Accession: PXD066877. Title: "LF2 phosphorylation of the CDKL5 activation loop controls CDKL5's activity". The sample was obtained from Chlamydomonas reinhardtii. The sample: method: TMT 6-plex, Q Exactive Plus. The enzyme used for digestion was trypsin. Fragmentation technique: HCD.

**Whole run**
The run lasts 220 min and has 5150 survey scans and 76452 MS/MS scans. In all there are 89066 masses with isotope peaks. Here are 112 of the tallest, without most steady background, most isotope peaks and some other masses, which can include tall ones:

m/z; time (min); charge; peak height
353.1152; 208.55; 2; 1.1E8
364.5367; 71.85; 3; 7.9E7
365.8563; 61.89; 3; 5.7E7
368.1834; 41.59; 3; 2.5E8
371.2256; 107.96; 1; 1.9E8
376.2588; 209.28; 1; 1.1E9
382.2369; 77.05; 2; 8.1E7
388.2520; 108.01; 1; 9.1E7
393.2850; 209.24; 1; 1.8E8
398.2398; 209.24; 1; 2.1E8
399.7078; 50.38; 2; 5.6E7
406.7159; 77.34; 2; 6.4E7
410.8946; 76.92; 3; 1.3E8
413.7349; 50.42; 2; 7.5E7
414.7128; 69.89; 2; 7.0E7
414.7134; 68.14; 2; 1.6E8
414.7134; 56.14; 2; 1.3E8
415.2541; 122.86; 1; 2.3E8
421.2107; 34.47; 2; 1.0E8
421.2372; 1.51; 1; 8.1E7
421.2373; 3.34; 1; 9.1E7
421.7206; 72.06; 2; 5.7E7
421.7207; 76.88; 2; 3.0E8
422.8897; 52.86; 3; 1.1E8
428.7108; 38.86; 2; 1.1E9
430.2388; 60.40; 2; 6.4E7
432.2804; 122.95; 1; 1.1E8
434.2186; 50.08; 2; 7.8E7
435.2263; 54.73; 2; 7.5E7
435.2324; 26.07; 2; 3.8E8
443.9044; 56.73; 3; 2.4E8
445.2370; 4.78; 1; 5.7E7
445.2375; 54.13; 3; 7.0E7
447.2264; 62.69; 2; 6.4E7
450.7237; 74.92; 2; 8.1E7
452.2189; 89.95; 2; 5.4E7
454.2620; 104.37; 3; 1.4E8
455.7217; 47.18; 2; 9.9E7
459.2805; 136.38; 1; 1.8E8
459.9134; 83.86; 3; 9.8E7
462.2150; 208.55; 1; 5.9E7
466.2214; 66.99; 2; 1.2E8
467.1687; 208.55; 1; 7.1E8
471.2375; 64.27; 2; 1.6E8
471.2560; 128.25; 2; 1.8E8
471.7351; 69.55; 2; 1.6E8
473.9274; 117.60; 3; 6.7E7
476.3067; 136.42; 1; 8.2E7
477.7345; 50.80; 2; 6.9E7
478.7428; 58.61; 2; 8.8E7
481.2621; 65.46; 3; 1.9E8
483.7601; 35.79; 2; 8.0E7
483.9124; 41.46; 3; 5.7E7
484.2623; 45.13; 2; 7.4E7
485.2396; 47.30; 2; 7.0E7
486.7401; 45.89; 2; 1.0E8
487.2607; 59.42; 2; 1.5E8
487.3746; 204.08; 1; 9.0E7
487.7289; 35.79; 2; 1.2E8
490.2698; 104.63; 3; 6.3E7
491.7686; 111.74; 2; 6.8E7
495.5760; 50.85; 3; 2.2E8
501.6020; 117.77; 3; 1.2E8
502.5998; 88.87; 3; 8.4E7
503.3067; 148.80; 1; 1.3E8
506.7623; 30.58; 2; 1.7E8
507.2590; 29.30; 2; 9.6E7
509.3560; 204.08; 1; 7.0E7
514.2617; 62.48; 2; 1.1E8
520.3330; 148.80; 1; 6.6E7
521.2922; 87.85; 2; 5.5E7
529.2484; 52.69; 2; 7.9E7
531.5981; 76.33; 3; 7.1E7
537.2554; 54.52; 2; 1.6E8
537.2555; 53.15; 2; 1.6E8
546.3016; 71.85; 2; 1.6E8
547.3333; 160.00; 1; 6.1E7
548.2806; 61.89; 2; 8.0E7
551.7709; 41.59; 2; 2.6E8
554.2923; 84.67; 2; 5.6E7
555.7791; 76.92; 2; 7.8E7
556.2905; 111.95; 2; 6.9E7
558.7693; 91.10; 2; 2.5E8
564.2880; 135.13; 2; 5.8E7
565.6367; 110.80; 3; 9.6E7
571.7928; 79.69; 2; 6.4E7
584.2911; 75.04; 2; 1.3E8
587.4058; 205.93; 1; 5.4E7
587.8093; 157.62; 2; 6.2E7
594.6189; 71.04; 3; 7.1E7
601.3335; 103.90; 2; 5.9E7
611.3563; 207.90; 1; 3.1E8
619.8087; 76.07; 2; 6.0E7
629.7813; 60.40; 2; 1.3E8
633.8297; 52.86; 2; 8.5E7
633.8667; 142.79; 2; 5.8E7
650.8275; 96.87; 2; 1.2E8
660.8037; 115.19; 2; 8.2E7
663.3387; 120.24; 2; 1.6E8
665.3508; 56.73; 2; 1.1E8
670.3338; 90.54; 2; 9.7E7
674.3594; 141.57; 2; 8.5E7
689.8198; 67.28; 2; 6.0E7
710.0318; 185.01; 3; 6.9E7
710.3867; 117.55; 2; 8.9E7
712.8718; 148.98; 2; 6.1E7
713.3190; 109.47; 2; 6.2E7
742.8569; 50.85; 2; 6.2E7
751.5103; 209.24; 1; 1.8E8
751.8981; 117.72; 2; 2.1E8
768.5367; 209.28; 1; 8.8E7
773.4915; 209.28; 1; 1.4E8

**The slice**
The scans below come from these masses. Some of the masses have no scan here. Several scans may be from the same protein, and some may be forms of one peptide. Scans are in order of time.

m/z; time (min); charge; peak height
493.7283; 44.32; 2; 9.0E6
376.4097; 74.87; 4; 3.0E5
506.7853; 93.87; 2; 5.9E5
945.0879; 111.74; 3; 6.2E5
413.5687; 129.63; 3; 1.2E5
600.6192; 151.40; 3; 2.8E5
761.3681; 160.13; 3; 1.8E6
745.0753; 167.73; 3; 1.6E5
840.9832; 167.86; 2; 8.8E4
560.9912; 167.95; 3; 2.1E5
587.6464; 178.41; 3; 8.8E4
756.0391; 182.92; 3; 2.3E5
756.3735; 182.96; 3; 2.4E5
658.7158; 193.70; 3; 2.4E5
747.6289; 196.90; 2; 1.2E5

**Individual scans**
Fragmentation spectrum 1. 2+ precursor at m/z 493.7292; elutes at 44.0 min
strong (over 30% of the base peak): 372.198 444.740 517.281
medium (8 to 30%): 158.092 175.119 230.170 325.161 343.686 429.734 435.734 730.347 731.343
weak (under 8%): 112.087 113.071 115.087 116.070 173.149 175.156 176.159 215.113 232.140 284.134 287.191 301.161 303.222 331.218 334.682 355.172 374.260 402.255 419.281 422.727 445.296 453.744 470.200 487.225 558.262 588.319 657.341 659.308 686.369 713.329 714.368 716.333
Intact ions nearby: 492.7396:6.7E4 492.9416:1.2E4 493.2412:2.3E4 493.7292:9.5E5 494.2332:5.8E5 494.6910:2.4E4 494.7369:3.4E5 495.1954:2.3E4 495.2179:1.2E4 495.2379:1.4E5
Explained peaks:
175.119  y1 +R
232.140  y2 +G
331.218  b1 +[+229.1629]-T
402.255  b2 +A
517.281  b3 +D
588.319  b4 +A
158.092  y1-NH3
215.113  y2-NH3
301.161  y3-H3PO4
372.198  y4-H3PO4
487.225  y5-H3PO4
558.262  y6-H3PO4
657.341  b5-H3PO4
714.368  b6-H3PO4
303.222  a1
374.260  a2
444.740  parent-H3PO4^2+
112.087  immonium R-NH3
230.170  tag ion
Top hit: [+229.1629]-TADAS[+79.9663]GR
Probability: 90%

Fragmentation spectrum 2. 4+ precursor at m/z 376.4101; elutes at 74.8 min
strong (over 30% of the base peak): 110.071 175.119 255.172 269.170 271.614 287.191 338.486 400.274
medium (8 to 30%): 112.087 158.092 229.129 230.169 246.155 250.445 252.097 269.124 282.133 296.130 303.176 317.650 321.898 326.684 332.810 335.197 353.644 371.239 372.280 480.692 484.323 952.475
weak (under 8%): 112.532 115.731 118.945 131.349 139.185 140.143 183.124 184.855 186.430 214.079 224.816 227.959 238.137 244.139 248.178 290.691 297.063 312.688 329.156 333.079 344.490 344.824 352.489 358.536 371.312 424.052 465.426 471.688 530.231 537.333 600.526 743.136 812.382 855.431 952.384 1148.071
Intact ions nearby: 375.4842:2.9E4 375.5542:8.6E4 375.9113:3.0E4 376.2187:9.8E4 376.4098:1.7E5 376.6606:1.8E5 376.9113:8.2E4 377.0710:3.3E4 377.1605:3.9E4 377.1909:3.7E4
Explained peaks: nothing assigned
Top hit: no confident match

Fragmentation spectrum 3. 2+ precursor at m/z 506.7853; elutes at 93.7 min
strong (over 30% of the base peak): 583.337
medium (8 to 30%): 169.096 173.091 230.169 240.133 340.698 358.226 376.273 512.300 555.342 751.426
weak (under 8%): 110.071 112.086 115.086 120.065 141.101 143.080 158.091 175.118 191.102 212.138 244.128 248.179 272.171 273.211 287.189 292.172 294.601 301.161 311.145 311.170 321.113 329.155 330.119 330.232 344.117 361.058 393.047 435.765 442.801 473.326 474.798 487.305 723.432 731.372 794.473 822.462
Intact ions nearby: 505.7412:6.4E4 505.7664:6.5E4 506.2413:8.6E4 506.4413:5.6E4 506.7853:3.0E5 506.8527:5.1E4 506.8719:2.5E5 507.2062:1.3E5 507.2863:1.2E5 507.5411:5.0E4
Explained peaks:
120.065  y1 +T
191.102  y2 +A
287.189  b1 +[+229.1629]-G
358.226  b2 +A
512.300  b4 +PG
583.337  b5 +A
751.426  b7 +PA
822.462  b8 +A
173.091  y2-H2O
244.128  y3-H2O
330.232  a2
555.342  a5
723.432  a7
794.473  a8
115.086  AA-CO internal
141.101  AP-CO internal
143.080  AA internal
169.096  AP internal
240.133  APA internal
311.170  APAA internal
230.169  tag ion
Top hit: [+229.1629]-GAPGAPAAAT
Probability: 99%

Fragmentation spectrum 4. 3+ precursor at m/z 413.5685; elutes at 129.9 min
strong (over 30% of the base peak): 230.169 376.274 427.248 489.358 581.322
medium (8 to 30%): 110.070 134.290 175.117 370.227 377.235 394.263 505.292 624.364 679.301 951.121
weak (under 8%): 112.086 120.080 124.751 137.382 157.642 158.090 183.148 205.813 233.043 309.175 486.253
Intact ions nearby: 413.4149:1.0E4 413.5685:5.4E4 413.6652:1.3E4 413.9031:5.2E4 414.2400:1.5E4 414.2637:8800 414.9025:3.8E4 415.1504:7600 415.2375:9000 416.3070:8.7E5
Explained peaks: nothing assigned
Top hit: none found

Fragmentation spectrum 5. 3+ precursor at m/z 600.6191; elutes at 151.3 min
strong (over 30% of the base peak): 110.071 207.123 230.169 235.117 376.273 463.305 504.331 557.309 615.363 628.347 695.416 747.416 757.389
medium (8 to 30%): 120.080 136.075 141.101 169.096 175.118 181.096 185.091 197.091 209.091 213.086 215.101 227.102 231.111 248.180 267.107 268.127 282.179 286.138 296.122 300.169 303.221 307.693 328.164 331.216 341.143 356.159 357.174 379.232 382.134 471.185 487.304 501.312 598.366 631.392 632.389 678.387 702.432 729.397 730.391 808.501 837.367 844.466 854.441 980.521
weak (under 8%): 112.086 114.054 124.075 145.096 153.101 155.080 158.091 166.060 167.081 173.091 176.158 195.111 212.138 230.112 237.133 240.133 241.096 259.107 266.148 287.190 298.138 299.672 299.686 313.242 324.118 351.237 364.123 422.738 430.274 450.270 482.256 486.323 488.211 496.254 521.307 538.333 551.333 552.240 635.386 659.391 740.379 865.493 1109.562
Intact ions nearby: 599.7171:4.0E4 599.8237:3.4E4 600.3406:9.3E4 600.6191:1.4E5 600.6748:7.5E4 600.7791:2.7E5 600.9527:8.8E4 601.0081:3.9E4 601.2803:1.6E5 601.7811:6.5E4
Explained peaks:
376.273  y1 +K[+229.1629]
463.305  y2 +S
114.054  b1 +[+42.0106]-A
215.101  b2 +T
286.138  b3 +A
357.174  b4 +A
837.367  b8
631.392  y4-H3PO4
702.432  y5-H3PO4
865.493  y6-H3PO4
980.521  y7-H3PO4
1109.562  y8-H3PO4
197.091  b2-H2O
268.127  b3-H2O
364.123  HED-H2O internal
382.134  HED internal
110.071  immonium H
136.075  immonium Y
230.169  tag ion
Top hit: [+42.0106]-ATAAVHEDYAS[+79.9663]VSK[+229.1629]
Probability: 99%
Probable co-eluting peptide: [+229.1629]-TPEAEPHLPPALAAR/3 at m/z 600.34, with y1 175.118, y4 430.274, y5 501.312, b3 557.309, y6 598.366, b4 628.347, y7 695.416, b5 757.389, y8 808.501, b6 854.441

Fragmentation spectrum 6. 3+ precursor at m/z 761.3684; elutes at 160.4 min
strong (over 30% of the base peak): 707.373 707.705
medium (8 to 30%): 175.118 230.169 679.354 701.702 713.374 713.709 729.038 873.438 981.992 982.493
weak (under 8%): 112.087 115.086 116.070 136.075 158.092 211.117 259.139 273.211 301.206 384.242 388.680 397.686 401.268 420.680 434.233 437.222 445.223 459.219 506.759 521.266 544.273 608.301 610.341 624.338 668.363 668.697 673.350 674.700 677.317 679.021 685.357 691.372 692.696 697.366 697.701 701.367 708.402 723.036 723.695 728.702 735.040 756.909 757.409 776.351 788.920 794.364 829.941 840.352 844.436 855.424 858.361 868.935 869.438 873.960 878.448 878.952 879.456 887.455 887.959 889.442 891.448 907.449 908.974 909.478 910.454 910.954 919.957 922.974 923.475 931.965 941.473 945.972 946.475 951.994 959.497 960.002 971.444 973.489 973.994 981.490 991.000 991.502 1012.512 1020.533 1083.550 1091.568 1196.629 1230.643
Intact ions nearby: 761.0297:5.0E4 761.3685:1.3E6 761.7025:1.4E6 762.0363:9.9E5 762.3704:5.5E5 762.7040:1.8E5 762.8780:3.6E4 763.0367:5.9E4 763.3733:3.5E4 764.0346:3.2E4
Explained peaks:
175.118  y1 +R
434.233  y4 +SAT
521.266  y5 +S
608.301  y6 +S
301.206  b1 +[+229.1629]-A
858.361  b5
971.444  b6 +L
158.092  y1-NH3
259.139  y2-NH3
677.317  y7-H3PO4
873.438  y9-H3PO4
437.222  y9-H3PO4^2+
868.935  y16-H3PO4^2+
384.242  b2-CH4SO
544.273  b3-CH4SO
794.364  b5-CH4SO
840.352  b5-H2O
907.449  b6-CH4SO
1020.533  b7-CH4SO
1091.568  b8-CH4SO
273.211  a1
728.702  parent-H3PO4^3+
112.087  immonium R-NH3
136.075  immonium Y
230.169  tag ion
729.038  parent-H3PO4^3+ M+1
869.438  y16-H3PO4^2+ M+1
Top hit: [+229.1629]-AM[+15.9949]C[+57.0215]YSLLARPVS[+79.9663]SSSATR
Probability: 90%
Next best: [+229.1629]-AM[+15.9949]C[+57.0215]YSLLARPVSS[+79.9663]SSATR [5%]
These differ only in where the modification sits.

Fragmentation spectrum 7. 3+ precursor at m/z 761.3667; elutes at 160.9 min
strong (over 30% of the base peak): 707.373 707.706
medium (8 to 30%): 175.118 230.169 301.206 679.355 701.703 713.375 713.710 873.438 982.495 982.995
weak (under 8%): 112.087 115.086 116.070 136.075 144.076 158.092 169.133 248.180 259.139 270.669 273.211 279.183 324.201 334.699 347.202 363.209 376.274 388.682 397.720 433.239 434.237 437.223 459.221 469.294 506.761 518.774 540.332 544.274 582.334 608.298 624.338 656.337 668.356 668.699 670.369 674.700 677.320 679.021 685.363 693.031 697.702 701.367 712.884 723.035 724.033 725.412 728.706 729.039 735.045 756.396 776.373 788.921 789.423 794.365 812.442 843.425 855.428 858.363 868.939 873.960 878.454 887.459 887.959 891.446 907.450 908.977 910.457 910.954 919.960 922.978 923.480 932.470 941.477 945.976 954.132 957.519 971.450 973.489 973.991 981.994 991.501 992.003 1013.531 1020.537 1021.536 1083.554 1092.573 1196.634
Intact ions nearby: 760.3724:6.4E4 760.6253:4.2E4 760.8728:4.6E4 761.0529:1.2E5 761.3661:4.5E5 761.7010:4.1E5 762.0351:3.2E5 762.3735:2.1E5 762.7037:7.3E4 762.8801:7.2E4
Same precursor as scan 6. Shared peaks include scan 6's b1, b5, b6, y1, y4 and y6.
Explained peaks:
175.118  y1 +R
347.202  y3 +AT
434.237  y4 +S
608.298  y6 +SS
301.206  b1 +[+229.1629]-A
858.363  b5
971.450  b6 +L
656.337  b9^2+ +LAR
158.092  y1-NH3
259.139  y2-NH3
677.320  y7-H3PO4
873.438  y9-H3PO4
437.223  y9-H3PO4^2+
868.939  y16-H3PO4^2+
544.274  b3-CH4SO
794.365  b5-CH4SO
907.450  b6-CH4SO
1020.537  b7-CH4SO
273.211  a1
728.706  parent-H3PO4^3+
112.087  immonium R-NH3
136.075  immonium Y
230.169  tag ion
729.039  parent-H3PO4^3+ M+1
1021.536  b7-CH4SO M+1
Top hit: [+229.1629]-AM[+15.9949]C[+57.0215]YSLLARPVS[+79.9663]SSSATR
Probability: 85%
Next best: [+229.1629]-AM[+15.9949]C[+57.0215]YSLLARPVSS[+79.9663]SSATR [5%]; [+229.1629]-AM[+15.9949]C[+57.0215]YSLLARPVSSS[+79.9663]SATR [5%]
These differ only in where the modification sits.

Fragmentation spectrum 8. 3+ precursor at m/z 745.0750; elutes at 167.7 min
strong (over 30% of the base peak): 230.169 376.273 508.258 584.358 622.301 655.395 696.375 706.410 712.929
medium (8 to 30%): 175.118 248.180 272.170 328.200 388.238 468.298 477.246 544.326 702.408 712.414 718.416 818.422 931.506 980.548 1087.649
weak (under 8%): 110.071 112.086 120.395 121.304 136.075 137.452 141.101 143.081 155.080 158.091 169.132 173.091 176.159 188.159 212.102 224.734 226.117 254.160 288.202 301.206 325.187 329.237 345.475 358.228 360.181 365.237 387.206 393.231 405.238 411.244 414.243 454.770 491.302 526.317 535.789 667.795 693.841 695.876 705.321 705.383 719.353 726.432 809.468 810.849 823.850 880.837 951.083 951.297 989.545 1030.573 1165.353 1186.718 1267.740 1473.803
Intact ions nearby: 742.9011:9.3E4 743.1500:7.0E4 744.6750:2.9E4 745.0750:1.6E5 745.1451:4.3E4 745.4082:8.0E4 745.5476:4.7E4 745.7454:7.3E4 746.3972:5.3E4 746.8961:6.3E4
Explained peaks:
376.273  y1 +K[+229.1629]
491.302  y2 +D
468.298  y4^2+ +SK[+229.1629]
393.231  b1 +[+229.1629]-Y
508.258  b2 +D
622.301  b3 +N
719.353  b4 +P
818.422  b5 +V
931.506  b6 +L
1030.573  b7 +V
365.237  a1
712.414  parent-H3PO4^3+
136.075  immonium Y
230.169  tag ion
Top hit: [+229.1629]-YDNPVLVS[+79.9663]TSK[+229.1629]DK[+229.1629]
Probability: 55%
Next best: [+229.1629]-YDNPVLVST[+79.9663]SK[+229.1629]DK[+229.1629] [40%]
These differ only in where the modification sits.

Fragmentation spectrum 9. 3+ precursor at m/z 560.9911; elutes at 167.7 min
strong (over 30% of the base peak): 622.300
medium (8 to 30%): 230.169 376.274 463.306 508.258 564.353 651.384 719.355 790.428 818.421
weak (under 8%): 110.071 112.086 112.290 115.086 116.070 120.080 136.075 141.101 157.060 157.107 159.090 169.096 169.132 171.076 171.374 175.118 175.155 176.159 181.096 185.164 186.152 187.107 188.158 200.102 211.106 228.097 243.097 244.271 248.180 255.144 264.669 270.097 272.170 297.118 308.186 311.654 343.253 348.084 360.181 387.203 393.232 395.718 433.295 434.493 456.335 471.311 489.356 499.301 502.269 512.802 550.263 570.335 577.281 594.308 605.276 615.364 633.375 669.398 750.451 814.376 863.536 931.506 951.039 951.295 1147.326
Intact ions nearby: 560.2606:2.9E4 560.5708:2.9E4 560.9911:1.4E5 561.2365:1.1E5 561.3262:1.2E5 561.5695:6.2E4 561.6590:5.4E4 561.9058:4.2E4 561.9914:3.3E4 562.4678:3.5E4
Explained peaks:
376.274  y1 +K[+229.1629]
463.306  y2 +S
564.353  y3 +T
651.384  y4 +S
750.451  y5 +V
863.536  y6 +L
393.232  b1 +[+229.1629]-Y
508.258  b2 +D
622.300  b3 +N
719.355  b4 +P
818.421  b5 +V
931.506  b6 +L
633.375  y4-H2O
605.276  b3-NH3
594.308  a3
790.428  a5
169.096  VS-H2O internal
187.107  VS internal
136.075  immonium Y
230.169  tag ion
Top hit: [+229.1629]-YDNPVLVSTSK[+229.1629]
Probability: 99%

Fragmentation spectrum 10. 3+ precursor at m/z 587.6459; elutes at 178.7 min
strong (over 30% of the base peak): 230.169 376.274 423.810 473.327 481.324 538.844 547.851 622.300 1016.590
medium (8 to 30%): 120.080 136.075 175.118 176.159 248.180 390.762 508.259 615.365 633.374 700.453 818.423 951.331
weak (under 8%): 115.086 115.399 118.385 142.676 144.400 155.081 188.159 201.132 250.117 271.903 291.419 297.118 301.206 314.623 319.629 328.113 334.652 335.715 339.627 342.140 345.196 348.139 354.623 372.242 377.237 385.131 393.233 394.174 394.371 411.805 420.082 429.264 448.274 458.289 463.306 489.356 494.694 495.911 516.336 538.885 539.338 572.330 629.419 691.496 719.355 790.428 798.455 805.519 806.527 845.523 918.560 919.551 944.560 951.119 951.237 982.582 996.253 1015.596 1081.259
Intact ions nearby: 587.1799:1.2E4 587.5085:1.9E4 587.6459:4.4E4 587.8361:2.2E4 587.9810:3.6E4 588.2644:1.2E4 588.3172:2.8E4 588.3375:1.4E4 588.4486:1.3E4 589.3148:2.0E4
Against scan 9, the neutral mass is about 79.96 Da heavier. Shared peaks include scan 9's b1, b2, b3, b4, b5, y1 and y2.
Explained peaks:
376.274  y1 +K[+229.1629]
463.306  y2 +S
393.233  b1 +[+229.1629]-Y
508.259  b2 +D
622.300  b3 +N
719.355  b4 +P
818.423  b5 +V
633.374  y4-H3PO4
845.523  y6-H3PO4
790.428  a5
136.075  immonium Y
230.169  tag ion
Top hit: [+229.1629]-YDNPVLVS[+79.9663]TSK[+229.1629]
Probability: 80%
Next best: [+229.1629]-YDNPVLVST[+79.9663]SK[+229.1629] [10%]
These differ only in where the modification sits.

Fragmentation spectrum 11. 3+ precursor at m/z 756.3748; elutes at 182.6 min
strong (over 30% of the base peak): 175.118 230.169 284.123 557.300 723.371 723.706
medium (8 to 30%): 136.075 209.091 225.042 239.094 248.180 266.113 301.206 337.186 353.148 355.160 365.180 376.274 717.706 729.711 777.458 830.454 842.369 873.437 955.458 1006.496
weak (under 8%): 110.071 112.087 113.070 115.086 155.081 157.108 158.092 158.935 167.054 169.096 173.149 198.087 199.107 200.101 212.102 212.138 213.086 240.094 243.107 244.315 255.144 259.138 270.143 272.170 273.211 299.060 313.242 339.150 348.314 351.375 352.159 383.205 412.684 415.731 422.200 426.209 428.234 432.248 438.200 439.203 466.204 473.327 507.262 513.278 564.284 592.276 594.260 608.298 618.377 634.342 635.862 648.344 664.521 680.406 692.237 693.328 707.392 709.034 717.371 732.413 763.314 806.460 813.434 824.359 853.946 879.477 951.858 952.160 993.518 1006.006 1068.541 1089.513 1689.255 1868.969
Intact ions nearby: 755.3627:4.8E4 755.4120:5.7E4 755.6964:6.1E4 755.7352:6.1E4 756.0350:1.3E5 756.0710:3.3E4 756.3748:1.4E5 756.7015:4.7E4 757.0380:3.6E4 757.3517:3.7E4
Explained peaks:
175.118  y1 +R
608.298  y6
301.206  b1 +[+229.1629]-A
432.248  b2 +M
592.276  b3 +C[+57.0215]
842.369  b5 +YS
955.458  b6 +L
1068.541  b7 +L
648.344  b9^2+ +AR
157.108  y1-H2O
158.092  y1-NH3
259.138  y2-NH3
707.392  y14-H3PO4^2+
824.359  b5-H2O
273.211  a1
564.284  a3
723.371  parent-H3PO4^3+
112.087  immonium R-NH3
136.075  immonium Y
230.169  tag ion
723.706  parent-H3PO4^3+ M+1
Top hit: [+229.1629]-AMC[+57.0215]YSLLARPVS[+79.9663]SSSATR isolated at M+1
Probability: 80%

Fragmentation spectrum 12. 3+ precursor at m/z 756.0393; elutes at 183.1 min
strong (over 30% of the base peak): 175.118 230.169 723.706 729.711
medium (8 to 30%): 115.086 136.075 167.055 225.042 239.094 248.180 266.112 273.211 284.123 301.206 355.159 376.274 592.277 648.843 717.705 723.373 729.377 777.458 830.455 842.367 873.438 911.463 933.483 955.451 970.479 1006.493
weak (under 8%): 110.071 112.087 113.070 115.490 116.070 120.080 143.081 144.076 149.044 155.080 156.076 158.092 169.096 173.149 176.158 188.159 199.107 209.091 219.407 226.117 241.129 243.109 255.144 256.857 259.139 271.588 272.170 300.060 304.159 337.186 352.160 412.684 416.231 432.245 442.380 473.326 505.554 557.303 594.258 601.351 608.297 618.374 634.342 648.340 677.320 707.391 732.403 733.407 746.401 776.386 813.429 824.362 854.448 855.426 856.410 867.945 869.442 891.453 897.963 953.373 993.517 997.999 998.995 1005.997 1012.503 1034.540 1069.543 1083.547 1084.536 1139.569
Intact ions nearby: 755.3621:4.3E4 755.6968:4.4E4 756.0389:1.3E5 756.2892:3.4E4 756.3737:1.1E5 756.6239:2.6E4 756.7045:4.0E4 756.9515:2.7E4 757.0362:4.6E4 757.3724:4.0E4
Compared with scan 7, this peptide measures about 15.98 Da lighter. Shared peaks include scan 7's b1, y1 and y6. Moved by the same mass, divided by the ion's charge: scan 7's b5 to 842.367, b6 to 955.451, b9^2+ to 648.340.
Explained peaks:
175.118  y1 +R
608.297  y6
301.206  b1 +[+229.1629]-A
432.245  b2 +M
592.277  b3 +C[+57.0215]
842.367  b5 +YS
955.451  b6 +L
1139.569  b8 +LA
648.340  b9^2+ +R
746.401  b11^2+ +PV
158.092  y1-NH3
259.139  y2-NH3
677.320  y7-H3PO4
776.386  y8-H3PO4
873.438  y9-H3PO4
707.391  y14-H3PO4^2+
824.362  b5-H2O
867.945  b14-H3PO4^2+
911.463  b15-H3PO4^2+
273.211  a1
723.373  parent-H3PO4^3+
112.087  immonium R-NH3
136.075  immonium Y
230.169  tag ion
Top hit: [+229.1629]-AMC[+57.0215]YSLLARPVS[+79.9663]SSSATR
Probability: 80%
Next best: [+229.1629]-AMC[+57.0215]YSLLARPVSSS[+79.9663]SATR [10%]; [+229.1629]-AMC[+57.0215]YSLLARPVSS[+79.9663]SSATR [5%]; [+229.1629]-AMC[+57.0215]YSLLARPVSSSS[+79.9663]ATR [5%]
These differ only in where the modification sits.

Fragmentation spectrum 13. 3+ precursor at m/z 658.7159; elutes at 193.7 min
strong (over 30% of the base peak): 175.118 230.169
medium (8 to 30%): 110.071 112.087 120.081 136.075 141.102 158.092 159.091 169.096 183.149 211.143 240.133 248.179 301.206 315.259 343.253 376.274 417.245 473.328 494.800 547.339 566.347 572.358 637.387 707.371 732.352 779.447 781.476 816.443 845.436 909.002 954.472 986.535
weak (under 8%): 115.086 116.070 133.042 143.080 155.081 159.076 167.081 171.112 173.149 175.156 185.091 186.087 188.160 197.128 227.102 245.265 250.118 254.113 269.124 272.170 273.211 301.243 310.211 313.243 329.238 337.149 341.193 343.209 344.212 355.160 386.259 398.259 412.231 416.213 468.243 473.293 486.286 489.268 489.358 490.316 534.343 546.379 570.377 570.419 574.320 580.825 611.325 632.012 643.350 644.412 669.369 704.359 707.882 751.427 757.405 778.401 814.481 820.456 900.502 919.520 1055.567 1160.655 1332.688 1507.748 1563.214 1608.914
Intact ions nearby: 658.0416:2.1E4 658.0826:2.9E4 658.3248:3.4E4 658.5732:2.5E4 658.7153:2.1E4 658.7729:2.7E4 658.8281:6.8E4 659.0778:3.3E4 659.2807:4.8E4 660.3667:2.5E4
Explained peaks:
175.118  y1 +R
417.245  y3 +LE
494.800  y6^2+ +VK[+229.1629]D
1160.655  y8 +GD
580.825  y8^2+
816.443  y12^2+
343.253  b1 +[+229.1629]-I
572.358  b3 +TQ
814.481  b5 +LE
986.535  b7 +GD
779.447  b10^2+ +VK[+229.1629]D
900.502  b12^2+ +LE
158.092  y1-NH3
486.286  y6-NH3^2+
757.405  y11-NH3^2+
315.259  a1
112.087  immonium R-NH3
230.169  tag ion
Top hit: [+229.1629]-ITQLEGDVK[+229.1629]DLER
Probability: 95%

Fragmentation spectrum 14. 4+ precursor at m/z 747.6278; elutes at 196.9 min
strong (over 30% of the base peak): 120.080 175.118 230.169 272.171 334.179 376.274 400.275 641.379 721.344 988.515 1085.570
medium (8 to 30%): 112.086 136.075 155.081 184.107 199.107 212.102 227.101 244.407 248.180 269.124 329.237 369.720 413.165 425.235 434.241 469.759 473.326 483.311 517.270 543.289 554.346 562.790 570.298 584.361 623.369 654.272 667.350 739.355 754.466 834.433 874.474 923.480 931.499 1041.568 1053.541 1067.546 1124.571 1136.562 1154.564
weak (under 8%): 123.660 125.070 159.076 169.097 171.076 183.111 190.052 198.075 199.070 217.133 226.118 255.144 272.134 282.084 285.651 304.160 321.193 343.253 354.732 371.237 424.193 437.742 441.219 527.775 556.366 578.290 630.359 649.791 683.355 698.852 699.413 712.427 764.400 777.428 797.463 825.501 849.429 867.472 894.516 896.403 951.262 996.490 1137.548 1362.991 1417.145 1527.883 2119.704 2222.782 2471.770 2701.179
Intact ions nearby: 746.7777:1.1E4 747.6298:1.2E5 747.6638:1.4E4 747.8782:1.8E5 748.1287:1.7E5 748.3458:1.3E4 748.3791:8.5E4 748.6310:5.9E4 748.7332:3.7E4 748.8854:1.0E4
Explained peaks:
175.118  y1 +R
272.171  y2 +P
329.237  b1 +[+229.1629]-V
400.275  b2 +A
584.361  b4 +PS
641.379  b5 +G
867.472  b7 +PE
1053.541  b9 +AD
1124.571  b10 +A
255.144  y2-NH3
849.429  y8-H3PO4
996.490  y9-H3PO4
1154.564  y11-H3PO4
623.369  b5-H2O
556.366  a4
413.165  PEAD internal
112.086  immonium R-NH3
120.080  immonium F
230.169  tag ion
Top hit: [+229.1629]-VAPSGPEADALLGATGVSAFSNHLGS[+79.9663]PR
Probability: 55%
Next best: [+229.1629]-VAPSGPEADALLGATGVSAFS[+79.9663]NHLGSPR [35%]
These differ only in where the modification sits.

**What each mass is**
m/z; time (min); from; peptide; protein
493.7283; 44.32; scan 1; [+229.1629]-TADAS[+79.9663]GR; Central apparatus associated protein C1a-86 (Q45QX3)
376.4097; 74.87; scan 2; not assigned; -
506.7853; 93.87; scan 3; [+229.1629]-GAPGAPAAAT; IDA4
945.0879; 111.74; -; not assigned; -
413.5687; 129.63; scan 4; not assigned; -
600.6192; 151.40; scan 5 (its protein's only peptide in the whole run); [+42.0106]-ATAAVHEDYAS[+79.9663]VSK[+229.1629]; NAD-dependent epimerase/dehydratase domain-containing protein (A8HPS2) (rests on one peptide)
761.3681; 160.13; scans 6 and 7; [+229.1629]-AM[+15.9949]C[+57.0215]YSLLARPVS[+79.9663]SSSATR (site uncertain); Central apparatus associated protein C1a-86 (Q45QX3)
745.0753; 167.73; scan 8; [+229.1629]-YDNPVLVS[+79.9663]TSK[+229.1629]DK[+229.1629] (site uncertain); IDA4
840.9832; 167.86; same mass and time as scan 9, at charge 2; [+229.1629]-YDNPVLVSTSK[+229.1629]; IDA4
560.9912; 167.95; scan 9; [+229.1629]-YDNPVLVSTSK[+229.1629]; IDA4
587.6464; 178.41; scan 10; [+229.1629]-YDNPVLVS[+79.9663]TSK[+229.1629] (site uncertain); IDA4
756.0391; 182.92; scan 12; [+229.1629]-AMC[+57.0215]YSLLARPVS[+79.9663]SSSATR (site uncertain); Central apparatus associated protein C1a-86 (Q45QX3)
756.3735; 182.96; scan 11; [+229.1629]-AMC[+57.0215]YSLLARPVS[+79.9663]SSSATR isolated at M+1 (uncertain); Central apparatus associated protein C1a-86 (Q45QX3), if the peptide is right
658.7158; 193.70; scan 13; [+229.1629]-ITQLEGDVK[+229.1629]DLER; IDA4
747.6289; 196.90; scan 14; [+229.1629]-VAPSGPEADALLGATGVSAFSNHLGS[+79.9663]PR (site uncertain); Central apparatus associated protein C1a-86 (Q45QX3)

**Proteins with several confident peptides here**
- Scans 1, 6, 7, 12 and 14: 3 peptides of Central apparatus associated protein C1a-86 (CHLRE_02g112100v5, Q45QX3). These scans cover residues 87-114, 548-565 and 628-634 of its 835 residues. Scan 11 may belong here too.
- Scans 3, 8, 9, 10 and 13: 4 peptides of 28 kDa inner dynein arm light chain, axonemal (IDA4, Q39604). These scans cover residues 11-23, 177-189 and 244-253 of its 253 residues.